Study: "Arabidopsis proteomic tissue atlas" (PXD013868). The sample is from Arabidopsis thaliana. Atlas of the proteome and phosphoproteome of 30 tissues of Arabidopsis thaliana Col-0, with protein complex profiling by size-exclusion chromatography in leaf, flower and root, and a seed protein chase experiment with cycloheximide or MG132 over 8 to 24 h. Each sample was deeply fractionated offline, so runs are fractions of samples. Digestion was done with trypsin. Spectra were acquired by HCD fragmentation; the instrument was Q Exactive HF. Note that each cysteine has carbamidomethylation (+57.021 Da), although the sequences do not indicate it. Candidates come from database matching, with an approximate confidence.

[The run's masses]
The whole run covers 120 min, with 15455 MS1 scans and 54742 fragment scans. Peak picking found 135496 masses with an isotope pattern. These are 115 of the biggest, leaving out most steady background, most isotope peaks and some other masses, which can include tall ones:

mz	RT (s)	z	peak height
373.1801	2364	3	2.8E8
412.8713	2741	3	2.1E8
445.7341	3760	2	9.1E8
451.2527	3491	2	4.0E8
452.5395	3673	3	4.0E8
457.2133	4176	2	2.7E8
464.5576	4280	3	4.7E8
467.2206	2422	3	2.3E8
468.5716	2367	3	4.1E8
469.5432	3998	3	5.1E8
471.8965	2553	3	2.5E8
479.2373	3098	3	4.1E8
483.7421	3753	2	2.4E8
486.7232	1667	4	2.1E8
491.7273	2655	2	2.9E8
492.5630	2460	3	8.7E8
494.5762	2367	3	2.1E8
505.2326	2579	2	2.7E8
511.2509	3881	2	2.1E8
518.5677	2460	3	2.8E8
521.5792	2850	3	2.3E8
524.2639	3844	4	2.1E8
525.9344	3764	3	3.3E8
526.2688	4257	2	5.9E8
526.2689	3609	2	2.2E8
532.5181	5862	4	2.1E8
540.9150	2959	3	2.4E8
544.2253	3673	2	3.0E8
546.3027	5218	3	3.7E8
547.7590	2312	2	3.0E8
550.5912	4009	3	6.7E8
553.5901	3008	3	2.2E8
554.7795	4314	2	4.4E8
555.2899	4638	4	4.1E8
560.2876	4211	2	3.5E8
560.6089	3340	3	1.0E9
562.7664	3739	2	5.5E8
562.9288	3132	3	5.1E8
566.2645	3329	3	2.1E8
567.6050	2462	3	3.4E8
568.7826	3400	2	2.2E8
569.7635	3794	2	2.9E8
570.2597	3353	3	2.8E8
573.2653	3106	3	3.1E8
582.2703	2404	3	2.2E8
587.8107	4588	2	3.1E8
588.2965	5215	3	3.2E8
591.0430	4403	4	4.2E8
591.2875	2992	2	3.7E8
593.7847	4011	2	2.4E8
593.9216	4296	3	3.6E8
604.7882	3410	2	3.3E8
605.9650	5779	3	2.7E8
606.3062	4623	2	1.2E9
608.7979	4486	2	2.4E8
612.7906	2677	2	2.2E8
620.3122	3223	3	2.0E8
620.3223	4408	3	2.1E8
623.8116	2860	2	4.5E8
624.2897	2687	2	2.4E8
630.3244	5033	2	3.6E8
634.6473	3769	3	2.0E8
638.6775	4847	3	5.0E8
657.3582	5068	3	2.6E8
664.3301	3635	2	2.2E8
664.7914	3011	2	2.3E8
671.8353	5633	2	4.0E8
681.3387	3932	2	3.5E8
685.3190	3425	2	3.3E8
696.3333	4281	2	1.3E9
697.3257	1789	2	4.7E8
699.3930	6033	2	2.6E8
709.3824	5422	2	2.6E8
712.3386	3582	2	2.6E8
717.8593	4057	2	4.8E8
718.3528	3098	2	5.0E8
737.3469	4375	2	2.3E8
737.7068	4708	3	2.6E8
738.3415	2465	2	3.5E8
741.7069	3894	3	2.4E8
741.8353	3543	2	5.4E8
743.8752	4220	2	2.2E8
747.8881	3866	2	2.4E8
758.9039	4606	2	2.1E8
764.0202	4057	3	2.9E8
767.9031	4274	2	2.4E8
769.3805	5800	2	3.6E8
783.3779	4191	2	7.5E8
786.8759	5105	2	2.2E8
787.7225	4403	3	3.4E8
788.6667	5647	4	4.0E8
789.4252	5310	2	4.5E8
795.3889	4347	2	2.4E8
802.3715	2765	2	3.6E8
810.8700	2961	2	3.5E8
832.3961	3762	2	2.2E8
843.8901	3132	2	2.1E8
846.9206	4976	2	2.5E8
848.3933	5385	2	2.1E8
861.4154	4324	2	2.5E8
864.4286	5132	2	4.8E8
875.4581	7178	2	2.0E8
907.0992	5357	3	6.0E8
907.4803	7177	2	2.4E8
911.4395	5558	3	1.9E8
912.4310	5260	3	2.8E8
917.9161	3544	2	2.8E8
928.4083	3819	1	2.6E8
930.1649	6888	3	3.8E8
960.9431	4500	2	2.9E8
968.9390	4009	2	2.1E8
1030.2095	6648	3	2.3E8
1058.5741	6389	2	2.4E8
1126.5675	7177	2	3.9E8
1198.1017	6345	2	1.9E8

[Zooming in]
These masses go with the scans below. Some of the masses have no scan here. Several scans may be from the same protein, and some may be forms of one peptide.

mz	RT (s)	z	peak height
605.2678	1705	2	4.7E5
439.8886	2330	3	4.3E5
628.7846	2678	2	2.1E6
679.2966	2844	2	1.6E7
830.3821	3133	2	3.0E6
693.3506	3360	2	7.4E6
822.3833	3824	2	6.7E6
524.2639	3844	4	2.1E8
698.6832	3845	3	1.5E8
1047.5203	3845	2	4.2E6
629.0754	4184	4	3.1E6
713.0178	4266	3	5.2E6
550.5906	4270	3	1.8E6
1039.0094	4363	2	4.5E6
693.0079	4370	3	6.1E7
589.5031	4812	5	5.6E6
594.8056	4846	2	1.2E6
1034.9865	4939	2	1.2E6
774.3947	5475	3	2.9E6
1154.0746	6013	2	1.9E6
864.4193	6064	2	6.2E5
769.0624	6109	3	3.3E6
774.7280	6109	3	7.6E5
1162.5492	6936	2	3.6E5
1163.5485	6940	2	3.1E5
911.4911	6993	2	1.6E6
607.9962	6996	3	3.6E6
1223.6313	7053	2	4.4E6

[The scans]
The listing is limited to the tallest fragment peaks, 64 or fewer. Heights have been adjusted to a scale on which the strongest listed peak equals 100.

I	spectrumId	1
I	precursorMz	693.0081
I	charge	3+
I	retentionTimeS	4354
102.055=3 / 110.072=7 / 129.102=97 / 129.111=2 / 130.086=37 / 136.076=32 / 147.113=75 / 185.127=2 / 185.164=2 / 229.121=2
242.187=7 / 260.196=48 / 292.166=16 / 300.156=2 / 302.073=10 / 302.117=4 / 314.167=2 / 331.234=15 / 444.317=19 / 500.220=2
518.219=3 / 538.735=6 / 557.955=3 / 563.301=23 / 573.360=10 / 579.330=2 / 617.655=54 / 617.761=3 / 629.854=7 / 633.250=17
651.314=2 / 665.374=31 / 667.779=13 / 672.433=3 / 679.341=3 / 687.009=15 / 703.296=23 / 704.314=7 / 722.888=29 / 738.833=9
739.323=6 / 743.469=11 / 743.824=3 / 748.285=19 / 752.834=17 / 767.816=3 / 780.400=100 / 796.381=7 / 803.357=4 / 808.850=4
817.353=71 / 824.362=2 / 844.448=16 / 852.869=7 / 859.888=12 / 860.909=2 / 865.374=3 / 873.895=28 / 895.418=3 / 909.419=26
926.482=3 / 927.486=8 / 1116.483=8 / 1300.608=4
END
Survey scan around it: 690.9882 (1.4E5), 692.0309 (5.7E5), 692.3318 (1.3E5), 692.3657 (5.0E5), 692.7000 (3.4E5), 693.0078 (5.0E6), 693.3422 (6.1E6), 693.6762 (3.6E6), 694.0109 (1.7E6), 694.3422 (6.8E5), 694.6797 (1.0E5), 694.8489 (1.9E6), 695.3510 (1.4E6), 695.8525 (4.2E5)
Fragment annotation:
147.113,y1
260.196,y2
331.234,y3
444.317,y4
573.360,y5
672.433,y6
743.469,y7
579.330,y10²⁺
629.854,y11²⁺
665.374,y12²⁺
722.888,y13²⁺
780.400,y14²⁺
844.448,y15²⁺
563.301,y15³⁺
617.655,y16³⁺
518.219,b4
633.250,b5
748.285,b6
538.735,b9²⁺
667.779,b11²⁺
703.296,b12²⁺
752.834,b13²⁺
817.353,b14²⁺
873.895,b15²⁺
909.419,b16²⁺
129.102,y1-H2O
130.086,y1-NH3
242.187,y2-H2O
500.220,b4-H2O
743.824,b13-H2O²⁺
808.850,b14-NH3²⁺
865.374,b15-NH3²⁺
687.009,parent-H2O³⁺
185.127,int(LA)
229.121,int(VE)
292.166,int(YK)
300.156,int(EAV)
102.055,imm E
136.076,imm Y
Plausible peptides:
- [Gln->pyro-Glu]-QDYKDDATREEAVELALK (prob. 99%)

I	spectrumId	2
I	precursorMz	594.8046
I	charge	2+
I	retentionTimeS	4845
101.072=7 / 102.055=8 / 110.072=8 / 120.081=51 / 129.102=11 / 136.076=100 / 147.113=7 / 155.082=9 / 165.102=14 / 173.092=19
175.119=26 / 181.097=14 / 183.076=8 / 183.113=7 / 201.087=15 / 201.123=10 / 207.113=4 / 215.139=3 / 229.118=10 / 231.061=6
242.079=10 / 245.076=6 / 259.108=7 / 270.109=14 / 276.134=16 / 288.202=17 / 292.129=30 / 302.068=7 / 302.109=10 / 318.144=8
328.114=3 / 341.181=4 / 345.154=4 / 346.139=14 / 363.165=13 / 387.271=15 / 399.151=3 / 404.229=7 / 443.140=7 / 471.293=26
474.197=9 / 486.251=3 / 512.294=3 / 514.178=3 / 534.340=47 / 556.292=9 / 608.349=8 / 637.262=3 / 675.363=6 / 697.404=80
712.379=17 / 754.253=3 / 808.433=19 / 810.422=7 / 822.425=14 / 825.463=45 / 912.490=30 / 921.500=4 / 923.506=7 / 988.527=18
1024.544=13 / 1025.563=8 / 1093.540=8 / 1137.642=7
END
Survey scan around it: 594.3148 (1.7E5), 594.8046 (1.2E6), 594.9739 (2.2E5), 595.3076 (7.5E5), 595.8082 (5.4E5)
Fragment annotation:
175.119,y1
288.202,y2
387.271,y3
534.340,y4
697.404,y5
825.463,y6
988.527,y7
201.087,b2
808.433,y6-NH3
486.251,y7-NH3²⁺
183.076,b2-H2O
346.139,b3-H2O
474.197,b4-H2O
637.262,b5-H2O
102.055,a1
173.092,a2
292.129,int(YQ)
363.165,int(AYQ)
101.072,imm Q
120.081,imm F
136.076,imm Y
Plausible peptides:
- EAYQYFVLR (prob. 99%)

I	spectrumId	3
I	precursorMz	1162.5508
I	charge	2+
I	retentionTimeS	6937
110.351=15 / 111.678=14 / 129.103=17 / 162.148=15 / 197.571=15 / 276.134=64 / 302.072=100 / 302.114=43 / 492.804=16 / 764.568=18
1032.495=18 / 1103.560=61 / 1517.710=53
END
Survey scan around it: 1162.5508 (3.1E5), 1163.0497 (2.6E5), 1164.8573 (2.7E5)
Fragment annotation:
1032.495,y9
1103.560,y10
1517.710,y14
276.134,b3
129.103,y1-H2O
Plausible peptides:
- GFAISEMAGEDIAECLQGALNK (prob. 60%)

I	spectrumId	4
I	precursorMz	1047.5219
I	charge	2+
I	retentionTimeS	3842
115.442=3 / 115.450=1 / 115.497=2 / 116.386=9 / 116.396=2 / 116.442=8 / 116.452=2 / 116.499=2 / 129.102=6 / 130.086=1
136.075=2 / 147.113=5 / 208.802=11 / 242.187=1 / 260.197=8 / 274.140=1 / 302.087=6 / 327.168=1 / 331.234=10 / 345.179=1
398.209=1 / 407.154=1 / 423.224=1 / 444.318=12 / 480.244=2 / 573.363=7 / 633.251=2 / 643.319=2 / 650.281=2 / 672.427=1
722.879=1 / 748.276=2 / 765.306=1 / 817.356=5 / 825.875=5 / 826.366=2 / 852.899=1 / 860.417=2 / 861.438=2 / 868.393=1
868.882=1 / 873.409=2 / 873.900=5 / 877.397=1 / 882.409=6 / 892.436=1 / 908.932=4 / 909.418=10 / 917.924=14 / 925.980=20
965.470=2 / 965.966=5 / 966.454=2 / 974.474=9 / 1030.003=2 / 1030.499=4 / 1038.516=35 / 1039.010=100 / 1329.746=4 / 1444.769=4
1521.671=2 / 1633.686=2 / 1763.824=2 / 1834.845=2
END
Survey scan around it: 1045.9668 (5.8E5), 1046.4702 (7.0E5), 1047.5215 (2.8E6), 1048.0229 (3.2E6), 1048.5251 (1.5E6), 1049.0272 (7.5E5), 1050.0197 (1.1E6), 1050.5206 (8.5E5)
Relative to scan 1, this peptide measures about 17.03 Da heavier. Recurring here: that scan's y1, y2, y3, y4, y5, y6 and y13²⁺. Moved by the same mass, divided by the ion's charge: that scan's b5 to 650.281, b6 to 765.306, b14²⁺ to 825.875, b15²⁺ to 882.409, b16²⁺ to 917.924.
Fragment annotation:
147.113,y1
260.197,y2
331.234,y3
444.318,y4
573.363,y5
672.427,y6
1329.746,y12
1444.769,y13
722.879,y13²⁺
925.980,y16²⁺
407.154,b3
650.281,b5
765.306,b6
1521.671,b13
825.875,b14²⁺
1763.824,b15
882.409,b15²⁺
1834.845,b16
917.924,b16²⁺
974.474,b17²⁺
129.102,y1-H2O
130.086,y1-NH3
242.187,y2-H2O
633.251,b5-NH3
748.276,b6-NH3
1633.686,b14-NH3
817.356,b14-NH3²⁺
873.409,b15-H2O²⁺
873.900,b15-NH3²⁺
908.932,b16-H2O²⁺
909.418,b16-NH3²⁺
965.470,b17-H2O²⁺
965.966,b17-NH3²⁺
1038.516,parent-H2O²⁺
1039.010,parent-NH3²⁺
136.075,imm Y
Plausible peptides:
- QDYKDDATREEAVELALK (prob. 99%)

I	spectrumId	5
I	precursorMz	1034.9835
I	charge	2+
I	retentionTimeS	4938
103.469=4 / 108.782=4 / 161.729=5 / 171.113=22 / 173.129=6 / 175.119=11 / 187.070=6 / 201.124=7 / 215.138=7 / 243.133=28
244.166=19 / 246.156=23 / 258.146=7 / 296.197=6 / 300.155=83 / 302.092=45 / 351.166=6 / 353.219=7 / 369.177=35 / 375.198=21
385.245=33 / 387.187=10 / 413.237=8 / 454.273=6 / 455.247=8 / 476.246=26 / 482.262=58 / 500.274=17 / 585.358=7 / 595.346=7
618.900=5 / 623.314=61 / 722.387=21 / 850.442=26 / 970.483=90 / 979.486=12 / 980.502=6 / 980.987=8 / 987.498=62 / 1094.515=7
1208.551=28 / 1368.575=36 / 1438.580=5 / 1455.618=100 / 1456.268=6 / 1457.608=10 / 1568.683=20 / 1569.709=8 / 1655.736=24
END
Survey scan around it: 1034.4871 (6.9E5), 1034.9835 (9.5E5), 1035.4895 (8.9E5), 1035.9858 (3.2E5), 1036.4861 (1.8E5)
Fragment annotation:
175.119,y1
246.156,y2
375.198,y3
476.246,y4
623.314,y5
722.387,y6
850.442,y8
979.486,y9
1094.515,y10
1208.551,y11
1368.575,y12
1455.618,y13
1568.683,y14
1655.736,y15
243.133,b2
300.155,b3
413.237,b4
500.274,b5
1438.580,y13-NH3
482.262,b5-H2O
595.346,b6-H2O
215.138,a2
385.245,a4
171.113,int(GL)
173.129,int(LS-CO)
187.070,int(EG)
201.124,int(LS)
258.146,int(GLS)
387.187,int(EGLS)
Plausible peptides:
- IEGLSISCNDEGAVFTEAR picked at isotope +1 (prob. 90%)

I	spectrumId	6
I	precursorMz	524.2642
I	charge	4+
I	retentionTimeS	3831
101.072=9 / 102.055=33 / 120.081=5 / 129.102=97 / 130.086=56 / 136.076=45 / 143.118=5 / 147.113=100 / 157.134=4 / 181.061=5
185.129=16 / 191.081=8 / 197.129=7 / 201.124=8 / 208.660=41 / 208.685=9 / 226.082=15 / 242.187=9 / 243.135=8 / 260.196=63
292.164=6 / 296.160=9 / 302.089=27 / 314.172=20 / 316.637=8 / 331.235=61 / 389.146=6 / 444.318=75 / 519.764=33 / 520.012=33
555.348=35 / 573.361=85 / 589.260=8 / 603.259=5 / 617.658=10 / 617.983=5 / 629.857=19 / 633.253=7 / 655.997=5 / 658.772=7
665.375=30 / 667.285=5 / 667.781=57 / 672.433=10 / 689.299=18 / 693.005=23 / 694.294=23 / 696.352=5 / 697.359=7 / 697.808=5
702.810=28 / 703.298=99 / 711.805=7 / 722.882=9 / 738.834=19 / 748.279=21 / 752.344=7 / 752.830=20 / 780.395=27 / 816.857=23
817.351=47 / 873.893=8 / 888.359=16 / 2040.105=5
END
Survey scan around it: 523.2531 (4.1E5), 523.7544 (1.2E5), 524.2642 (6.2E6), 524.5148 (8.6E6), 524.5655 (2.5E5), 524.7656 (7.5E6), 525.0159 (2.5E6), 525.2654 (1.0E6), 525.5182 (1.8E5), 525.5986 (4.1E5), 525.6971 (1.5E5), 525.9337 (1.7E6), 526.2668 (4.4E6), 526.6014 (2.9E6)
Same neutral mass as scan 4, at another charge and at about the same time. Shared peaks include that scan's y1, y2, y3, y4, y5, y6 and y13²⁺.
Fragment annotation:
147.113,y1
260.196,y2
331.235,y3
444.318,y4
573.361,y5
672.433,y6
629.857,y11²⁺
665.375,y12²⁺
722.882,y13²⁺
780.395,y14²⁺
617.658,y16³⁺
655.997,y17³⁺
711.805,b12²⁺
129.102,y1-H2O
130.086,y1-NH3
242.187,y2-H2O
555.348,y5-H2O
226.082,b2-H2O
389.146,b3-H2O
633.253,b5-NH3
316.637,b5-H2O²⁺
748.279,b6-NH3
603.259,b10-NH3²⁺
667.285,b11-H2O²⁺
667.781,b11-NH3²⁺
702.810,b12-H2O²⁺
703.298,b12-NH3²⁺
752.344,b13-H2O²⁺
752.830,b13-NH3²⁺
816.857,b14-H2O²⁺
817.351,b14-NH3²⁺
873.893,b15-NH3²⁺
101.072,a1
519.764,parent-H2O⁴⁺
520.012,parent-NH3⁴⁺
157.134,int(LA-CO)
185.129,int(LA)
243.135,int(EL)
292.164,int(YK)
296.160,int(ELA-H2O)
314.172,int(ELA)
102.055,imm E
136.076,imm Y
Plausible peptides:
- QDYKDDATREEAVELALK (prob. 99%)

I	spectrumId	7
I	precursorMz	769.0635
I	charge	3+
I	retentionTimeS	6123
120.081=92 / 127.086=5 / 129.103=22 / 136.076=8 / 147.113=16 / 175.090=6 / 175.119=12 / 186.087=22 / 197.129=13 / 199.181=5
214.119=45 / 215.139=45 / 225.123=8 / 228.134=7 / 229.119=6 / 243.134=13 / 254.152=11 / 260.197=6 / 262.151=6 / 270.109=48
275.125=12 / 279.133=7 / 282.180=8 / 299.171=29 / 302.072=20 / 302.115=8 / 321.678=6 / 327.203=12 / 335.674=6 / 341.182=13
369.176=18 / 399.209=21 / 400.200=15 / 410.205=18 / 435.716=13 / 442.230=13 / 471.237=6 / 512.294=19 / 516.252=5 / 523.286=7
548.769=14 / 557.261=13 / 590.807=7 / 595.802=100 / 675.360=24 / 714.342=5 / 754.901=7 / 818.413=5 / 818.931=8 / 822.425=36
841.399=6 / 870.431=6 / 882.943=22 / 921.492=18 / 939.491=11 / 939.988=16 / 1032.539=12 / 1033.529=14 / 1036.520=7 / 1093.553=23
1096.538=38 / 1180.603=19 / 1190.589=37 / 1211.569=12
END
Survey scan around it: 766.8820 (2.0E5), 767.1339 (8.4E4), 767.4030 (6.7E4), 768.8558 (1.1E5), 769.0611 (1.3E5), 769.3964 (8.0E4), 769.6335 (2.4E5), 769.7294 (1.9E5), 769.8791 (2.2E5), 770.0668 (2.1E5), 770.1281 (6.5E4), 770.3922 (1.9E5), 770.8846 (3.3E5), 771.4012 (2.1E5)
Fragment annotation:
147.113,y1
260.197,y2
1033.529,y10
1180.603,y11
590.807,y11²⁺
818.413,y15²⁺
882.943,y16²⁺
939.491,y17²⁺
243.134,b2
129.103,y1-H2O
225.123,b2-H2O
410.205,b4-H2O
523.286,b5-H2O
215.139,a2
299.171,int(LGQ)
120.081,imm F
939.988,y17²⁺ iso1
Plausible peptides:
- ELGQLEQDLVFGDAGMKDVIK (prob. 90%)

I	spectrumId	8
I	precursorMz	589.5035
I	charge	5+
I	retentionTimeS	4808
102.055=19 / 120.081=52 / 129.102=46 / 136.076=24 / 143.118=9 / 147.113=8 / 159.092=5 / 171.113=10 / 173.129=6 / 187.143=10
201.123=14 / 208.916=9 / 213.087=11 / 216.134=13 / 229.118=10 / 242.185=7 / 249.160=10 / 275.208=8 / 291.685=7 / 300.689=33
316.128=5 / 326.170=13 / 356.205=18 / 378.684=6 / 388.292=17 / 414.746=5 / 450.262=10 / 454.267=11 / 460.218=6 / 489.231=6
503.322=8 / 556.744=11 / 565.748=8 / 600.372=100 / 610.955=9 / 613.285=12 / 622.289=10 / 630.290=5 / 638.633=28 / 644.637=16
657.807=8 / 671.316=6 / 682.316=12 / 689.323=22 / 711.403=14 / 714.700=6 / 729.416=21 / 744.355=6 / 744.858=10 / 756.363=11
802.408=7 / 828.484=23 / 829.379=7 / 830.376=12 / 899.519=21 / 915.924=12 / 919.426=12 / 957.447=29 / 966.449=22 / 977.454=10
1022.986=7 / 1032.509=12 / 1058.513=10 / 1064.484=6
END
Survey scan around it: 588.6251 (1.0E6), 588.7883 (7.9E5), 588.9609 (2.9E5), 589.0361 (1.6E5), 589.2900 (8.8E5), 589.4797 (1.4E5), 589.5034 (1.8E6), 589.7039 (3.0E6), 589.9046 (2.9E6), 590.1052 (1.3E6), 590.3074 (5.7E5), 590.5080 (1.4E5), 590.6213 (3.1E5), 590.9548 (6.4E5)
Fragment annotation:
147.113,y1
275.208,y2
388.292,y3
503.322,y4
600.372,y5
300.689,y5²⁺
729.416,y6
828.484,y7
414.746,y7²⁺
899.519,y8
450.262,y8²⁺
714.700,y18³⁺
216.134,b2
689.323,b6
802.408,b7
915.924,b15²⁺
610.955,b15³⁺
966.449,b16²⁺
644.637,b16³⁺
1022.986,b17²⁺
1058.513,b18²⁺
129.102,y1-H2O
291.685,y5-H2O²⁺
711.403,y6-H2O
356.205,y6-H2O²⁺
671.316,b6-H2O
957.447,b16-H2O²⁺
143.118,int(AV-CO)
171.113,int(AV)
201.123,int(VE-CO)
213.087,int(PD)
229.118,int(VE)
242.185,int(LK)
316.128,int(WE)
326.170,int(VEP)
454.267,int(PDLK)
102.055,imm E
120.081,imm F
159.092,imm W
Plausible peptides:
- SKWESAIFEHHTTFETLAVEPDLKK (prob. 99%)

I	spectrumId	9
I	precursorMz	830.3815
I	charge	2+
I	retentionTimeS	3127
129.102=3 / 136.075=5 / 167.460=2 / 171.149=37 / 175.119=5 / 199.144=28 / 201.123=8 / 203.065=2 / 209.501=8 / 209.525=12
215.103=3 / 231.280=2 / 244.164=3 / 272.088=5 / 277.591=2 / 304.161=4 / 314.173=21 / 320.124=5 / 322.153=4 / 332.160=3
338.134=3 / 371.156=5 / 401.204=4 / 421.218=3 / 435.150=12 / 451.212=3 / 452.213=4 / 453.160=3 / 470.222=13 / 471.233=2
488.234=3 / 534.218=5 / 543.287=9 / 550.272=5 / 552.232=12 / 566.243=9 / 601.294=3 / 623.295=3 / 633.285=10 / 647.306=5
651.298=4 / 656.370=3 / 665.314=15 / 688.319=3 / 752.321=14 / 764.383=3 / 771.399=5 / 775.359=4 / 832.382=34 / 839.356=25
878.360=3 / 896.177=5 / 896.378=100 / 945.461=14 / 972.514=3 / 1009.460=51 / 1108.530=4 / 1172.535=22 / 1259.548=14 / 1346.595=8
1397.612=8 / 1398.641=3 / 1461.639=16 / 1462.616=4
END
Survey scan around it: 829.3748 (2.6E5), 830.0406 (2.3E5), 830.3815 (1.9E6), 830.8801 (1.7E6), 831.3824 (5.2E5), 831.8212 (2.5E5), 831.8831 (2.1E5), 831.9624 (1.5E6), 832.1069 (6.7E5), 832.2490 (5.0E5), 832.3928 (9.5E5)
Fragment annotation:
175.119,y1
322.153,y2
421.218,y3
550.272,y4
752.321,y6
839.356,y7
896.378,y8
1009.460,y9
1172.535,y10
1259.548,y11
1346.595,y12
1461.639,y13
199.144,b2
314.173,b3
401.204,b4
488.234,b5
651.298,b6
764.383,b7
601.294,y5-CH4SO
775.359,y7-CH4SO
832.382,y8-CH4SO
878.360,y8-H2O
945.461,y9-CH4SO
1108.530,y10-CH4SO
1397.612,y13-CH4SO
470.222,b5-H2O
633.285,b6-H2O
171.149,a2
203.065,int(DS)
215.103,int(VD)
320.124,int(SSY-H2O)
338.134,int(SSY)
453.160,int(DSSY)
136.075,imm Y
Plausible peptides:
- VVDSSYLGSSDEVM[Oxidation]R (prob. 99%)

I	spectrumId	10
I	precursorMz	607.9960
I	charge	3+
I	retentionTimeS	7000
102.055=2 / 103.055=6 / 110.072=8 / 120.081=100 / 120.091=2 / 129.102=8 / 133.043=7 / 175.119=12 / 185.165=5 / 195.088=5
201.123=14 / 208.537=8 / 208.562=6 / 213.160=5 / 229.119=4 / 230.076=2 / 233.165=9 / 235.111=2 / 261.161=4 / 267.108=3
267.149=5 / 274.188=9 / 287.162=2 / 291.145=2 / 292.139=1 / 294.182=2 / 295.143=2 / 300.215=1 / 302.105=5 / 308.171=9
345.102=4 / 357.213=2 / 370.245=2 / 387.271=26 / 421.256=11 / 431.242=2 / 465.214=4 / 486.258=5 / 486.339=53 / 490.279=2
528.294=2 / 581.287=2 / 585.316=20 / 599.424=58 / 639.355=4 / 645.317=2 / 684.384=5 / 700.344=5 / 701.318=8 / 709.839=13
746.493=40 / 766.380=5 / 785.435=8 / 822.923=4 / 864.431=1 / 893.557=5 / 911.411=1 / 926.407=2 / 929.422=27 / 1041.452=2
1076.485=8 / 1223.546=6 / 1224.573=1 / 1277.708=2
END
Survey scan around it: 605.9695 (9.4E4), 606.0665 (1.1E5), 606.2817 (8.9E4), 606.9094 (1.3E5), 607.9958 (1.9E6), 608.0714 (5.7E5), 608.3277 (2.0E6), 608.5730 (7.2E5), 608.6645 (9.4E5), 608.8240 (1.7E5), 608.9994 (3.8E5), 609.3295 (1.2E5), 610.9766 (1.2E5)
Fragment annotation:
175.119,y1
274.188,y2
387.271,y3
486.339,y4
599.424,y5
300.215,y5²⁺
746.493,y6
893.557,y7
229.119,b2
357.213,b3
486.258,b4
585.316,b5
700.344,b6
929.422,b8
465.214,b8²⁺
1076.485,b9
1223.546,b10
370.245,y3-NH3
911.411,b8-H2O
709.839,b12-NH3²⁺
766.380,b13-NH3²⁺
201.123,a2
185.165,int(LV-CO)
213.160,int(LV)
230.076,int(DN)
233.165,int(FL-CO)
261.161,int(FL)
267.149,int(FF-CO)
295.143,int(FF)
345.102,int(DND)
102.055,imm E
120.081,imm F
Plausible peptides:
- DLKEVDNDFFLVLVR (prob. 99%)
Apparently also in the isolation window: HGIICTEDLIHEILTVGPHFK [z=4] - b2 195.088, y2 294.182, b3 308.171, b4 421.256, y3 431.242, y4 528.294, b5 581.287, y6 684.384, b8 926.407

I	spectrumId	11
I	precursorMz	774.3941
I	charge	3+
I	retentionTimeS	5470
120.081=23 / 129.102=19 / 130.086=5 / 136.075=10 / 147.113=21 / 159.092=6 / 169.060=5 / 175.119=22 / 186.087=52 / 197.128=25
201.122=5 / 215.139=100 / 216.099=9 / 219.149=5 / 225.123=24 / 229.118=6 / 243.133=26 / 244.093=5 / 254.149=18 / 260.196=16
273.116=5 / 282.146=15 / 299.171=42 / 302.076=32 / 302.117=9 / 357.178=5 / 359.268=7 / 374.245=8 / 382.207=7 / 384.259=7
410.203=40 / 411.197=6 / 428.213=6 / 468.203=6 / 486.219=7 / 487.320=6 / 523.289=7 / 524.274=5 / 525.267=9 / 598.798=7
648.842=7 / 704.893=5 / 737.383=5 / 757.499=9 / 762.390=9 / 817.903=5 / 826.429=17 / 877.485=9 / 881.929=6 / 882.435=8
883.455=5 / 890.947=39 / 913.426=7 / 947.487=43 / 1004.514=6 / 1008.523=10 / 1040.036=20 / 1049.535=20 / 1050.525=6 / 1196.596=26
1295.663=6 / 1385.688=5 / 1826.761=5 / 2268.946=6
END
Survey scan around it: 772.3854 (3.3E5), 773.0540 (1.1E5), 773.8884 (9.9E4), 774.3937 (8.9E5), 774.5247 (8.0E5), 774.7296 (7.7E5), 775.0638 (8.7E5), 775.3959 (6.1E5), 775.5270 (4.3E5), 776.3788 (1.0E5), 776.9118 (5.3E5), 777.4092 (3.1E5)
Compared with scan 7, this peptide measures about 15.99 Da heavier. The peaks in common include scan 7's b2, y1 and y2. Shifted by that mass, divided by the ion's charge: that scan's y10 to 1049.535, y11 to 1196.596, y11²⁺ to 598.798, y16²⁺ to 890.947, y17²⁺ to 947.487.
Fragment annotation:
147.113,y1
260.196,y2
359.268,y3
877.485,y8
1049.535,y10
525.267,y10²⁺
1196.596,y11
598.798,y11²⁺
1295.663,y12
762.390,y14²⁺
826.429,y15²⁺
890.947,y16²⁺
947.487,y17²⁺
1040.036,y19²⁺
243.133,b2
428.213,b4
913.426,b8
129.102,y1-H2O
130.086,y1-NH3
817.903,y15-NH3²⁺
881.929,y16-H2O²⁺
882.435,y16-NH3²⁺
225.123,b2-H2O
282.146,b3-H2O
410.203,b4-H2O
523.289,b5-H2O
524.274,b5-NH3
215.139,a2
186.087,int(GQ)
201.122,int(DL-CO)
216.099,int(QD-CO)
229.118,int(DL)
244.093,int(QD)
299.171,int(LGQ)
357.178,int(QDL)
486.219,int(LEQD)
120.081,imm F
Plausible peptides:
- ELGQLEQDLVFGDAGM[Oxidation]KDVIK (prob. 99%)

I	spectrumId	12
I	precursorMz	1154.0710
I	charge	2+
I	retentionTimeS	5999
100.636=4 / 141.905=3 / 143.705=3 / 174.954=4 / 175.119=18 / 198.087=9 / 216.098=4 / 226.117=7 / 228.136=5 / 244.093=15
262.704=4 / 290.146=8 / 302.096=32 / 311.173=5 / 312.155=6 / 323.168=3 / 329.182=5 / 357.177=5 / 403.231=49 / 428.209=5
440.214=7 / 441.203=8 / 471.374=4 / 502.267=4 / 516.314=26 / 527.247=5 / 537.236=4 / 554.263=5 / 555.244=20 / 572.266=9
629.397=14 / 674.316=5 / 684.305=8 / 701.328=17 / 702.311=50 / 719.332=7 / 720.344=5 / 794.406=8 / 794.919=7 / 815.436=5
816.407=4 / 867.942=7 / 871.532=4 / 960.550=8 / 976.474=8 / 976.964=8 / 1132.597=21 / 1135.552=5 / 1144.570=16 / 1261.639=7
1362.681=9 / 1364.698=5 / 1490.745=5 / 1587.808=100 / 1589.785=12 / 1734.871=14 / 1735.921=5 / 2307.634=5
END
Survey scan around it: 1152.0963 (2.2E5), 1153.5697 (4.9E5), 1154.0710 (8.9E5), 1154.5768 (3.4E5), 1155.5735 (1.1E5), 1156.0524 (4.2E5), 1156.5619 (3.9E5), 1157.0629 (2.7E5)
Fragment annotation:
175.119,y1
290.146,y2
403.231,y3
516.314,y4
629.397,y5
871.532,y7
1132.597,y9
1261.639,y10
1362.681,y11
1490.745,y12
1587.808,y13
794.406,y13²⁺
1734.871,y14
867.942,y14²⁺
216.098,b2
329.182,b3
572.266,b5
719.332,b6
198.087,b2-H2O
311.173,b3-H2O
312.155,b3-NH3
440.214,b4-H2O
441.203,b4-NH3
554.263,b5-H2O
555.244,b5-NH3
701.328,b6-H2O
702.311,b6-NH3
1144.570,parent-H2O²⁺
226.117,int(PQ)
244.093,int(EN)
357.177,int(IEN)
Plausible peptides:
- QSIENFPQTETCELLILDR picked at isotope +1 (prob. 99%)

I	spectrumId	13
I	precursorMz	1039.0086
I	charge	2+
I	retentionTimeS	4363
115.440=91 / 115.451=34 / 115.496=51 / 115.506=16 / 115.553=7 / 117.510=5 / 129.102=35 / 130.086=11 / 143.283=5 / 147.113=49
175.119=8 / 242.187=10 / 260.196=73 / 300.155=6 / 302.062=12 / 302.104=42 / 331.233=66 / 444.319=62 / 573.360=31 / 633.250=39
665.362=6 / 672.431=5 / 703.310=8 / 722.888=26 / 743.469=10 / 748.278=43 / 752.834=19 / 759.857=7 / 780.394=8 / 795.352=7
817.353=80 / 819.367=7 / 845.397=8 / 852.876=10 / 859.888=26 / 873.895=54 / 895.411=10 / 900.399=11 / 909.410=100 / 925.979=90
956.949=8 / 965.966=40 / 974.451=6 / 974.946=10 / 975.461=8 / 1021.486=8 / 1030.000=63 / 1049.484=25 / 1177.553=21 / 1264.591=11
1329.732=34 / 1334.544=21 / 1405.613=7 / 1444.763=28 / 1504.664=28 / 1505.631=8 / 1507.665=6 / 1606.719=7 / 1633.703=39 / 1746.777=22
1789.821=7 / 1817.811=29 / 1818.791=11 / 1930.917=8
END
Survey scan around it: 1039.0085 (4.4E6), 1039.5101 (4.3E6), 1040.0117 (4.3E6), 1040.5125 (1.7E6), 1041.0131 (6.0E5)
The same neutral mass as scan 1, at another charge and at about the same time. Shared peaks include that scan's y3, y4, y5, y6, y7, y12²⁺, y13²⁺ and y14²⁺.
Fragment annotation:
147.113,y1
260.196,y2
331.233,y3
444.319,y4
573.360,y5
672.431,y6
743.469,y7
1329.732,y12
665.362,y12²⁺
1444.763,y13
722.888,y13²⁺
780.394,y14²⁺
925.979,y16²⁺
633.250,b5
748.278,b6
1334.544,b11
1405.613,b12
703.310,b12²⁺
1504.664,b13
752.834,b13²⁺
1633.703,b14
817.353,b14²⁺
1746.777,b15
873.895,b15²⁺
1817.811,b16
909.410,b16²⁺
1930.917,b17
965.966,b17²⁺
129.102,y1-H2O
130.086,y1-NH3
242.187,y2-H2O
900.399,b16-H2O²⁺
956.949,b17-H2O²⁺
1789.821,a16
1030.000,parent-H2O²⁺
300.155,int(EAV)
Plausible peptides:
- [Gln->pyro-Glu]-QDYKDDATREEAVELALK (prob. 99%)

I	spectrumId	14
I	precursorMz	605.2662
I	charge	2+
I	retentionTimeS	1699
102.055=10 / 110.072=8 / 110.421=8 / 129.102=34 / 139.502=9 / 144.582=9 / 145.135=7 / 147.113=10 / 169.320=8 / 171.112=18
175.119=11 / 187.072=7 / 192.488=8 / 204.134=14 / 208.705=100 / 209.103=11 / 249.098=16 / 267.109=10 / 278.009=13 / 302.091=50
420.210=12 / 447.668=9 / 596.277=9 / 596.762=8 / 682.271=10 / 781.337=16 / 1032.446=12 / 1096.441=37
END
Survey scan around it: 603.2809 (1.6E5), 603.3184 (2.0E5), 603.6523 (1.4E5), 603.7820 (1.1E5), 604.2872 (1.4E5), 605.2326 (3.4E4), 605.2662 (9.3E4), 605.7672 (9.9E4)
Fragment annotation:
147.113,y1
204.134,y2
420.210,y4
682.271,y6
781.337,y7
1096.441,y10
171.112,b2
129.102,y1-H2O
1032.446,y10-CH4SO
596.762,parent-NH3²⁺
102.055,imm E
Plausible peptides:
- IGEEVDM[Oxidation]SEGK (prob. 99%)

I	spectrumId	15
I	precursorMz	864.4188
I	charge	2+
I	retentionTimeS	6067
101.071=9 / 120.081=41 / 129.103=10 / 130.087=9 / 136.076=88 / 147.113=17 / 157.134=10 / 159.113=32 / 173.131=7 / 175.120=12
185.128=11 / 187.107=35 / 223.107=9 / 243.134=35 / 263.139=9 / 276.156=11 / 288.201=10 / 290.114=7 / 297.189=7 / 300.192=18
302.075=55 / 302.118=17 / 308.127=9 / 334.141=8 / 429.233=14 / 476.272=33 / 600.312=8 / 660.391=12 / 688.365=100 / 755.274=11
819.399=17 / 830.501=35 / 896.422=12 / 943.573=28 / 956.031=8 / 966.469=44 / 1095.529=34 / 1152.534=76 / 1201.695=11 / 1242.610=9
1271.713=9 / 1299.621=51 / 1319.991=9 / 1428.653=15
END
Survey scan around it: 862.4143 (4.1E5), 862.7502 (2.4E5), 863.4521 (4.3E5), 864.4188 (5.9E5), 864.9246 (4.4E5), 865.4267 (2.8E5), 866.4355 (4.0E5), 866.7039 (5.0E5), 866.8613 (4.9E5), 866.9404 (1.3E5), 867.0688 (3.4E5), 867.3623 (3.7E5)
Fragment annotation:
175.120,y1
288.201,y2
688.365,y6
819.399,y7
966.469,y8
1095.529,y9
1152.534,y10
1299.621,y11
1428.653,y12
187.107,b2
300.192,b3
429.233,b4
159.113,a2
243.134,int(IE)
334.141,int(EFG)
120.081,imm F
Plausible peptides:
- SVIEFGEFMPSSELR (prob. 99%)

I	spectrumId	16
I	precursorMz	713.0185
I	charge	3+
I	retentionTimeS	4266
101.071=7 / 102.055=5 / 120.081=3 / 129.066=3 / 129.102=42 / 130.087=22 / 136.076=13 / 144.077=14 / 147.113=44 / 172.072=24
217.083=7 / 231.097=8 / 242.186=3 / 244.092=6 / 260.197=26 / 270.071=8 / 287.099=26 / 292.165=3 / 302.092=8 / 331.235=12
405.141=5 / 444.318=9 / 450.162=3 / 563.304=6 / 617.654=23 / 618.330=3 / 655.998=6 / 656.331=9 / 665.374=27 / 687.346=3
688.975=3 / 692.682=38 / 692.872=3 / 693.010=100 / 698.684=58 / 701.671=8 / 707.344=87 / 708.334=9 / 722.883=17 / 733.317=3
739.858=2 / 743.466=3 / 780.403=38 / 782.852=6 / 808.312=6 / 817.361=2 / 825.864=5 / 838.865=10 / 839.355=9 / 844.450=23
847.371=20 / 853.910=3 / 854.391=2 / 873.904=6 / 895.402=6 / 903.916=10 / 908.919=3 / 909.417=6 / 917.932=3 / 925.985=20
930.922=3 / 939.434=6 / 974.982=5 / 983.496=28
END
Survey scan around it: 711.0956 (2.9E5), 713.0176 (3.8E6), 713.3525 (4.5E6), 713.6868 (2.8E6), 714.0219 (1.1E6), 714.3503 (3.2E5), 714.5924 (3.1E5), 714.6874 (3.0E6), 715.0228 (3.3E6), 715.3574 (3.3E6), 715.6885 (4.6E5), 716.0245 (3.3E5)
Relative to scan 4, this peptide measures about 43.00 Da heavier. Shared peaks include scan 4's y1, y2, y3, y4, y13²⁺ and y16²⁺. Shifted by that mass, divided by the ion's charge: scan 4's b3 to 450.162, b6 to 808.312, b14²⁺ to 847.371, b15²⁺ to 903.916, b16²⁺ to 939.434.
Fragment annotation:
147.113,y1
260.197,y2
331.235,y3
444.318,y4
743.466,y7
665.374,y12²⁺
722.883,y13²⁺
780.403,y14²⁺
844.450,y15²⁺
563.304,y15³⁺
925.985,y16²⁺
617.654,y16³⁺
983.496,y17²⁺
655.998,y17³⁺
172.072,b1
287.099,b2
450.162,b3
808.312,b6
733.317,b12²⁺
782.852,b13²⁺
847.371,b14²⁺
903.916,b15²⁺
939.434,b16²⁺
129.102,y1-H2O
130.087,y1-NH3
242.186,y2-H2O
974.982,y17-NH3²⁺
270.071,b2-NH3
838.865,b14-NH3²⁺
895.402,b15-NH3²⁺
930.922,b16-NH3²⁺
144.077,a1
707.344,parent-NH3³⁺
292.165,int(YK)
101.071,imm Q
102.055,imm E
136.076,imm Y
656.331,y17³⁺ iso1
Plausible peptides:
- [Carbamyl]-QDYKDDATREEAVELALK (prob. 80%)

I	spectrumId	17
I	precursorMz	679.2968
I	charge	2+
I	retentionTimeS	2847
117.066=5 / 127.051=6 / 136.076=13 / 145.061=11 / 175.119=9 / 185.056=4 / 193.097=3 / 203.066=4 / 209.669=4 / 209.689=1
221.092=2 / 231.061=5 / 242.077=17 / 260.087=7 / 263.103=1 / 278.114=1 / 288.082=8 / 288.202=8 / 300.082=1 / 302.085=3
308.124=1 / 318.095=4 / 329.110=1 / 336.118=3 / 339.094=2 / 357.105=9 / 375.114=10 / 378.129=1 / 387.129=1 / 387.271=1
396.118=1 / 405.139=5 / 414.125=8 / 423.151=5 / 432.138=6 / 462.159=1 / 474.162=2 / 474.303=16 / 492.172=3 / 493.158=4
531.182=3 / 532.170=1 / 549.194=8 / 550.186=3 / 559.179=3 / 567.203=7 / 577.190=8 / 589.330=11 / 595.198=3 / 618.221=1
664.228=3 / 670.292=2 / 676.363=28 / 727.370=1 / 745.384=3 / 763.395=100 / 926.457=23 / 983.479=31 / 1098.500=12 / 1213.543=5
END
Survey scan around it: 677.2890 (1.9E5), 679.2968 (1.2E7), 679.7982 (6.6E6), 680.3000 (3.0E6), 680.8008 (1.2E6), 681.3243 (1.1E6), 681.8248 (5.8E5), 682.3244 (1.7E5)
Fragment annotation:
175.119,y1
288.202,y2
387.271,y3
474.303,y4
589.330,y5
676.363,y6
763.395,y7
926.457,y8
983.479,y9
1098.500,y10
1213.543,y11
145.061,b2
260.087,b3
375.114,b4
432.138,b5
595.198,b6
745.384,y7-H2O
127.051,b2-H2O
242.077,b3-H2O
357.105,b4-H2O
414.125,b5-H2O
577.190,b6-H2O
117.066,a2
567.203,a6
670.292,parent-H2O²⁺
185.056,int(SD-H2O)
193.097,int(GY-CO)
203.066,int(SD)
221.092,int(GY)
231.061,int(DD)
288.082,int(DDG)
300.082,int(SDD-H2O)
308.124,int(GYS)
318.095,int(SDD)
336.118,int(DGY)
423.151,int(DGYS)
136.076,imm Y
Plausible peptides:
- GSDDGYSSDSVLR (prob. 99%)

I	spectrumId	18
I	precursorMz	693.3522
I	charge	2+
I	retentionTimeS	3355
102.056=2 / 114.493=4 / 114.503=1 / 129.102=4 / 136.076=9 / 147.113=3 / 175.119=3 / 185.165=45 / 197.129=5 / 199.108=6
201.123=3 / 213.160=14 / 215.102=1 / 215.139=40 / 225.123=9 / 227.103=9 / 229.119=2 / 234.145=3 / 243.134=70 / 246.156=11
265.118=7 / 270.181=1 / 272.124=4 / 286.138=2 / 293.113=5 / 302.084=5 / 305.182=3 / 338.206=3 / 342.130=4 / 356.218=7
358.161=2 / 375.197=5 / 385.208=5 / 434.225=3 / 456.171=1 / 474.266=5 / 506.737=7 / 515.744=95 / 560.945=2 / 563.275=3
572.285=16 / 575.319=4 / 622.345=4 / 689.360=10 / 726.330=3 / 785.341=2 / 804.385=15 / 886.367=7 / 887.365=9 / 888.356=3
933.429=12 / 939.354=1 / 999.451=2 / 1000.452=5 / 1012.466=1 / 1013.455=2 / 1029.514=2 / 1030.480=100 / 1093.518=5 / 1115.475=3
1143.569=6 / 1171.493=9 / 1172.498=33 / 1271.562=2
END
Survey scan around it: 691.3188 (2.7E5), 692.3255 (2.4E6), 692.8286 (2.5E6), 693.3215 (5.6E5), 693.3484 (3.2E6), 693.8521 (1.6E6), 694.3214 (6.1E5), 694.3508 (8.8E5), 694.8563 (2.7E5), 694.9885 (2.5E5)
Fragment annotation:
175.119,y1
246.156,y2
375.197,y3
474.266,y4
575.319,y5
689.360,y6
804.385,y7
933.429,y8
1030.480,y9
515.744,y9²⁺
1143.569,y10
572.285,y10²⁺
243.134,b2
356.218,b3
1012.466,y9-H2O
1013.455,y9-NH3
506.737,y9-H2O²⁺
563.275,y10-H2O²⁺
225.123,b2-H2O
338.206,b3-H2O
102.056,a1
215.139,a2
199.108,int(PE-CO)
201.123,int(TV)
227.103,int(PE)
229.119,int(VE)
342.130,int(PED)
456.171,int(PEDN)
Plausible peptides:
- ELLPEDNTVEAR (prob. 99%)
Apparently also in the isolation window: LVGDICYEEASK [z=2] - y1 147.113, b2 213.160, y2 234.145, b3 270.181, y3 305.182, b4 385.208, y4 434.225, y6 726.330, y7 886.367, y8 999.451, y10 1171.493

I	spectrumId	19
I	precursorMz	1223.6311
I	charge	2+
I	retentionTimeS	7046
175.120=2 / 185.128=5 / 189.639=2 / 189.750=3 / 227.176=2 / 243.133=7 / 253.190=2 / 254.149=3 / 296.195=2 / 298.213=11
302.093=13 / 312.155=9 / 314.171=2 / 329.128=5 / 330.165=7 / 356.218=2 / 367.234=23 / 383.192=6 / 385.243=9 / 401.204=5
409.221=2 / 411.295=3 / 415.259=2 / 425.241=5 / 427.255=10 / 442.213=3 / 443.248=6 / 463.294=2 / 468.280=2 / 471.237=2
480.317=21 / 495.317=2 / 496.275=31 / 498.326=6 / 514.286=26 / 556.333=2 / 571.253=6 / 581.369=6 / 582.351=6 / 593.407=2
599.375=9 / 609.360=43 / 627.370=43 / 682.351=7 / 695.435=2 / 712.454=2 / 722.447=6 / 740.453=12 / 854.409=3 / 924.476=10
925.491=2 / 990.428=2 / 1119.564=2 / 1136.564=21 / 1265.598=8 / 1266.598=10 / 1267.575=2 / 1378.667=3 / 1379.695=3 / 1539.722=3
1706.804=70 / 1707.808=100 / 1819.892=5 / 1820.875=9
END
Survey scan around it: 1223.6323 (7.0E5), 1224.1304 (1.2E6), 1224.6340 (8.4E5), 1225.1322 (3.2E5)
Fragment annotation:
175.120,y1
409.221,y3
682.351,y6
924.476,y8
1136.564,y10
1265.598,y11
1378.667,y12
1706.804,y15
1819.892,y16
185.128,b2
298.213,b3
427.255,b4
514.286,b5
627.370,b6
740.453,b7
496.275,b5-H2O
609.360,b6-H2O
722.447,b7-H2O
599.375,a6
227.176,int(II)
243.133,int(IE)
312.155,int(IES-H2O)
329.128,int(PAC)
330.165,int(IES)
356.218,int(IIE)
442.213,int(LPAC)
443.248,int(IIES)
571.253,int(PACIE)
1266.598,y11 iso1
1707.808,y15 iso1
Plausible peptides:
- AIIESLLPACIEPDLETATSFR (prob. 99%)

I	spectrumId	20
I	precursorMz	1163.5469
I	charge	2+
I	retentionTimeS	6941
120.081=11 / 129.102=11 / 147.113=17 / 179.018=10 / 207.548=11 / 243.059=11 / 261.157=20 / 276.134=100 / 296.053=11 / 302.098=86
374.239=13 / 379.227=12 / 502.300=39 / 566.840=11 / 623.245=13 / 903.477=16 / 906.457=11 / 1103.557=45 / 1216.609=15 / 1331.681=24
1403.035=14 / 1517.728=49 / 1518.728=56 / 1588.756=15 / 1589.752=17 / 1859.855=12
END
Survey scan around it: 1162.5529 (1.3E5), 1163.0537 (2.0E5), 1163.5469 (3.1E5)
Fragment annotation:
147.113,y1
261.157,y2
374.239,y3
502.300,y5
903.477,y8
1103.557,y10
1331.681,y12
1517.728,y14
1588.756,y15
276.134,b3
129.102,y1-H2O
302.098,int(GED)
120.081,imm F
1518.728,y14 iso1
1589.752,y15 iso1
Plausible peptides:
- GFAISEMAGEDIAECLQGALNK picked at isotope +2 (prob. 90%)

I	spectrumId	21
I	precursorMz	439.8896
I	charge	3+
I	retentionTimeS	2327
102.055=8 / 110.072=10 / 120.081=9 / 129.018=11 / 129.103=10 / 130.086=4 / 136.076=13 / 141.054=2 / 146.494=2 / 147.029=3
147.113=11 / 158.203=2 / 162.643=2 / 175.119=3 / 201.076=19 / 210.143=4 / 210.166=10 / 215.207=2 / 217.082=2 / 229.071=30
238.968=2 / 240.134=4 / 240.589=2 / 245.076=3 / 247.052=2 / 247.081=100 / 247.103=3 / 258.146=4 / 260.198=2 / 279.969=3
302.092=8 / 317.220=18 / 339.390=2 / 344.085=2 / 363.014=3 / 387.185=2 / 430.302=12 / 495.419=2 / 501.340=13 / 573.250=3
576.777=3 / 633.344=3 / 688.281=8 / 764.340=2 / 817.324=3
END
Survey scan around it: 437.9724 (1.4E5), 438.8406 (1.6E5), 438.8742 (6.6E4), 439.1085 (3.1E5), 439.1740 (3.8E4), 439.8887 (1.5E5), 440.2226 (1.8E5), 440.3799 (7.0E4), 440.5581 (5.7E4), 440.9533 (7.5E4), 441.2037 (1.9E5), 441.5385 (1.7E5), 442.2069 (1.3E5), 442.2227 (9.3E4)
Fragment annotation:
147.113,y1
260.198,y2
317.220,y3
430.302,y4
501.340,y5
258.146,b2
387.185,b3
573.250,b5
688.281,b6
817.324,b7
129.103,y1-H2O
130.086,y1-NH3
240.134,b2-H2O
102.055,imm E
Plausible peptides:
- KEEGEDEAIGLK (prob. 99%)

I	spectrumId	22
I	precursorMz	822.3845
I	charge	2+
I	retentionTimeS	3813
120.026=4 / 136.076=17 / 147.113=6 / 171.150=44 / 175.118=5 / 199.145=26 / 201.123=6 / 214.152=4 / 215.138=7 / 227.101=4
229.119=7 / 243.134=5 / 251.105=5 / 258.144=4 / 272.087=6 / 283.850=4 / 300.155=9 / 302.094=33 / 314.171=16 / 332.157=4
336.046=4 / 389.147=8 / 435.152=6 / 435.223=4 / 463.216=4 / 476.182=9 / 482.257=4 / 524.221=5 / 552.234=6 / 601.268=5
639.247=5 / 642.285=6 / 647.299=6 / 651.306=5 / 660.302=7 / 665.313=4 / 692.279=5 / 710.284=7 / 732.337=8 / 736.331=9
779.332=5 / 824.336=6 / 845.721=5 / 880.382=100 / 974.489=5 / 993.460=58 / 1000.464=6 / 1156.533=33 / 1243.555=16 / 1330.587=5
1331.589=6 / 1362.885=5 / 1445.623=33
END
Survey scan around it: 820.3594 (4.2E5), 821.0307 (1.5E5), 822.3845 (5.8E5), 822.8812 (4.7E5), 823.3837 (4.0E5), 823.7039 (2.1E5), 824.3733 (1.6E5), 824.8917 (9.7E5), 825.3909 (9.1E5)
Against scan 9, this peptide measures about 15.99 Da lighter. Recurring here: that scan's b2, b3, b6 and y1. Moved by the same mass: that scan's y6 to 736.331, y8 to 880.382, y9 to 993.460, y10 to 1156.533, y11 to 1243.555.
Fragment annotation:
175.118,y1
736.331,y6
880.382,y8
993.460,y9
1156.533,y10
1243.555,y11
1330.587,y12
1445.623,y13
199.145,b2
314.171,b3
651.306,b6
171.150,a2
201.123,int(EV-CO)
229.119,int(EV)
251.105,int(SY)
258.144,int(LGS)
136.076,imm Y
1331.589,y12 iso1
Plausible peptides:
- VVDSSYLGSSDEVMR (prob. 99%)

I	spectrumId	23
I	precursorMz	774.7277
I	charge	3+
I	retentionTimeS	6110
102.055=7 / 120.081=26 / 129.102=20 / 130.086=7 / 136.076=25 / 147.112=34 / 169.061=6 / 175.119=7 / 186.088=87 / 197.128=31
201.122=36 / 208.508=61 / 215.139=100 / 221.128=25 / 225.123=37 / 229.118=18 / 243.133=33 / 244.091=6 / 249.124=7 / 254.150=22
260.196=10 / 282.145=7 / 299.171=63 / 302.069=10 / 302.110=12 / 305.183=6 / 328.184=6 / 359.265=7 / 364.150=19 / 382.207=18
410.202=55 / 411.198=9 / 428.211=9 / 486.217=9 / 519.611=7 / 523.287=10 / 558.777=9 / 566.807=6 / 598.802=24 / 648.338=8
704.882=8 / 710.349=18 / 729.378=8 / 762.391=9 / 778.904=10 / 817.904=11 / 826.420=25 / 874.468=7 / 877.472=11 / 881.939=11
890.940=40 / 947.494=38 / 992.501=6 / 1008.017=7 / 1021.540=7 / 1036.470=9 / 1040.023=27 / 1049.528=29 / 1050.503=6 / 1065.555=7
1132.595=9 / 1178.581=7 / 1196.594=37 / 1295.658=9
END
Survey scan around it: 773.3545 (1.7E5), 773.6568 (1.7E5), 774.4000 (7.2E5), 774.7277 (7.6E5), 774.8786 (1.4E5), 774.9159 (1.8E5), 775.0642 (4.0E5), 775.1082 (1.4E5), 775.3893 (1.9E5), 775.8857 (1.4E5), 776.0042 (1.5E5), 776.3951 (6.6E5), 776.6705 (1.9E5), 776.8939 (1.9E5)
Fragment annotation:
147.112,y1
260.196,y2
359.265,y3
877.472,y8
992.501,y9
1049.528,y10
1196.594,y11
598.802,y11²⁺
1295.658,y12
648.338,y12²⁺
704.882,y13²⁺
762.391,y14²⁺
826.420,y15²⁺
890.940,y16²⁺
1040.023,y19²⁺
243.133,b2
428.211,b4
129.102,y1-H2O
130.086,y1-NH3
1132.595,y11-CH4SO
1178.581,y11-H2O
817.904,y15-NH3²⁺
881.939,y16-H2O²⁺
1008.017,y19-CH4SO²⁺
225.123,b2-H2O
282.145,b3-H2O
410.202,b4-H2O
523.287,b5-H2O
102.055,a1
215.139,a2
186.088,int(GQ)
201.122,int(DL-CO)
229.118,int(DL)
244.091,int(QD)
299.171,int(LGQ)
328.184,int(DLV)
486.217,int(LEQD)
120.081,imm F
Plausible peptides:
- ELGQLEQDLVFGDAGM[Oxidation]KDVIK picked at isotope +1 (prob. 99%)

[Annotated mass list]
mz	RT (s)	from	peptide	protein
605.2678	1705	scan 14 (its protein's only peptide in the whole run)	IGEEVDM[Oxidation]SEGK	CYP81D8 (rests on one peptide)
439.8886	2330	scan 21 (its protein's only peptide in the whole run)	KEEGEDEAIGLK	At1g02270 (rests on one peptide)
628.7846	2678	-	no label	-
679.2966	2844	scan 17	GSDDGYSSDSVLR	KEU
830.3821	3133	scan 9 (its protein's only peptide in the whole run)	VVDSSYLGSSDEVM[Oxidation]R	PHO1;H3 (rests on one peptide)
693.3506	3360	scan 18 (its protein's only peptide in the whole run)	ELLPEDNTVEAR	Knl1 C-terminal RWD domain-containing protein (F4IV62) (rests on one peptide)
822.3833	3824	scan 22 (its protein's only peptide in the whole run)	VVDSSYLGSSDEVMR	PHO1;H3 (rests on one peptide)
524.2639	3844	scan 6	QDYKDDATREEAVELALK	PAC1
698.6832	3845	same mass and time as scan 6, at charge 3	QDYKDDATREEAVELALK	PAC1
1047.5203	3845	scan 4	QDYKDDATREEAVELALK	PAC1
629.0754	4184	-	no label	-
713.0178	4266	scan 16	[Carbamyl]-QDYKDDATREEAVELALK (uncertain)	PAC1, if the peptide is right
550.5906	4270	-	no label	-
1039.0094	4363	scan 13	[Gln->pyro-Glu]-QDYKDDATREEAVELALK	PAC1
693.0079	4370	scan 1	[Gln->pyro-Glu]-QDYKDDATREEAVELALK	PAC1
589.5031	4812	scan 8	SKWESAIFEHHTTFETLAVEPDLKK	At1g43910
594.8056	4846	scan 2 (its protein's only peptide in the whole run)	EAYQYFVLR	HEXO3 (rests on one peptide)
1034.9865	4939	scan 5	IEGLSISCNDEGAVFTEAR picked at isotope +1	-
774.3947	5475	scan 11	ELGQLEQDLVFGDAGM[Oxidation]KDVIK	KEU
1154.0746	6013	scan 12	QSIENFPQTETCELLILDR picked at isotope +1	KEU
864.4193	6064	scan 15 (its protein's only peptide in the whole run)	SVIEFGEFMPSSELR	At4g39010 (rests on one peptide)
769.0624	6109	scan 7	ELGQLEQDLVFGDAGMKDVIK	KEU
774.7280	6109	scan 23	ELGQLEQDLVFGDAGM[Oxidation]KDVIK picked at isotope +1	KEU
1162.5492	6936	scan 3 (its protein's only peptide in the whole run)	GFAISEMAGEDIAECLQGALNK (uncertain)	At3g20040, if the peptide is right (rests on one peptide)
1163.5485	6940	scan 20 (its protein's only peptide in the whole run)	GFAISEMAGEDIAECLQGALNK picked at isotope +2	At3g20040 (rests on one peptide)
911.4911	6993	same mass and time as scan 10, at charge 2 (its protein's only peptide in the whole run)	DLKEVDNDFFLVLVR	At2g47970 (rests on one peptide)
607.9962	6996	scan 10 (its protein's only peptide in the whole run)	DLKEVDNDFFLVLVR	At2g47970 (rests on one peptide)
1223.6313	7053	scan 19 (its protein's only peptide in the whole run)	AIIESLLPACIEPDLETATSFR	UGT80B1 (rests on one peptide)

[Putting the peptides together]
- Scans 7, 11, 12, 17 and 23: 3 peptides of SNARE-interacting protein KEULE (KEU, Q9C5X3). These scans cover residues 242-260, 398-418 and 581-593 of its 666 residues.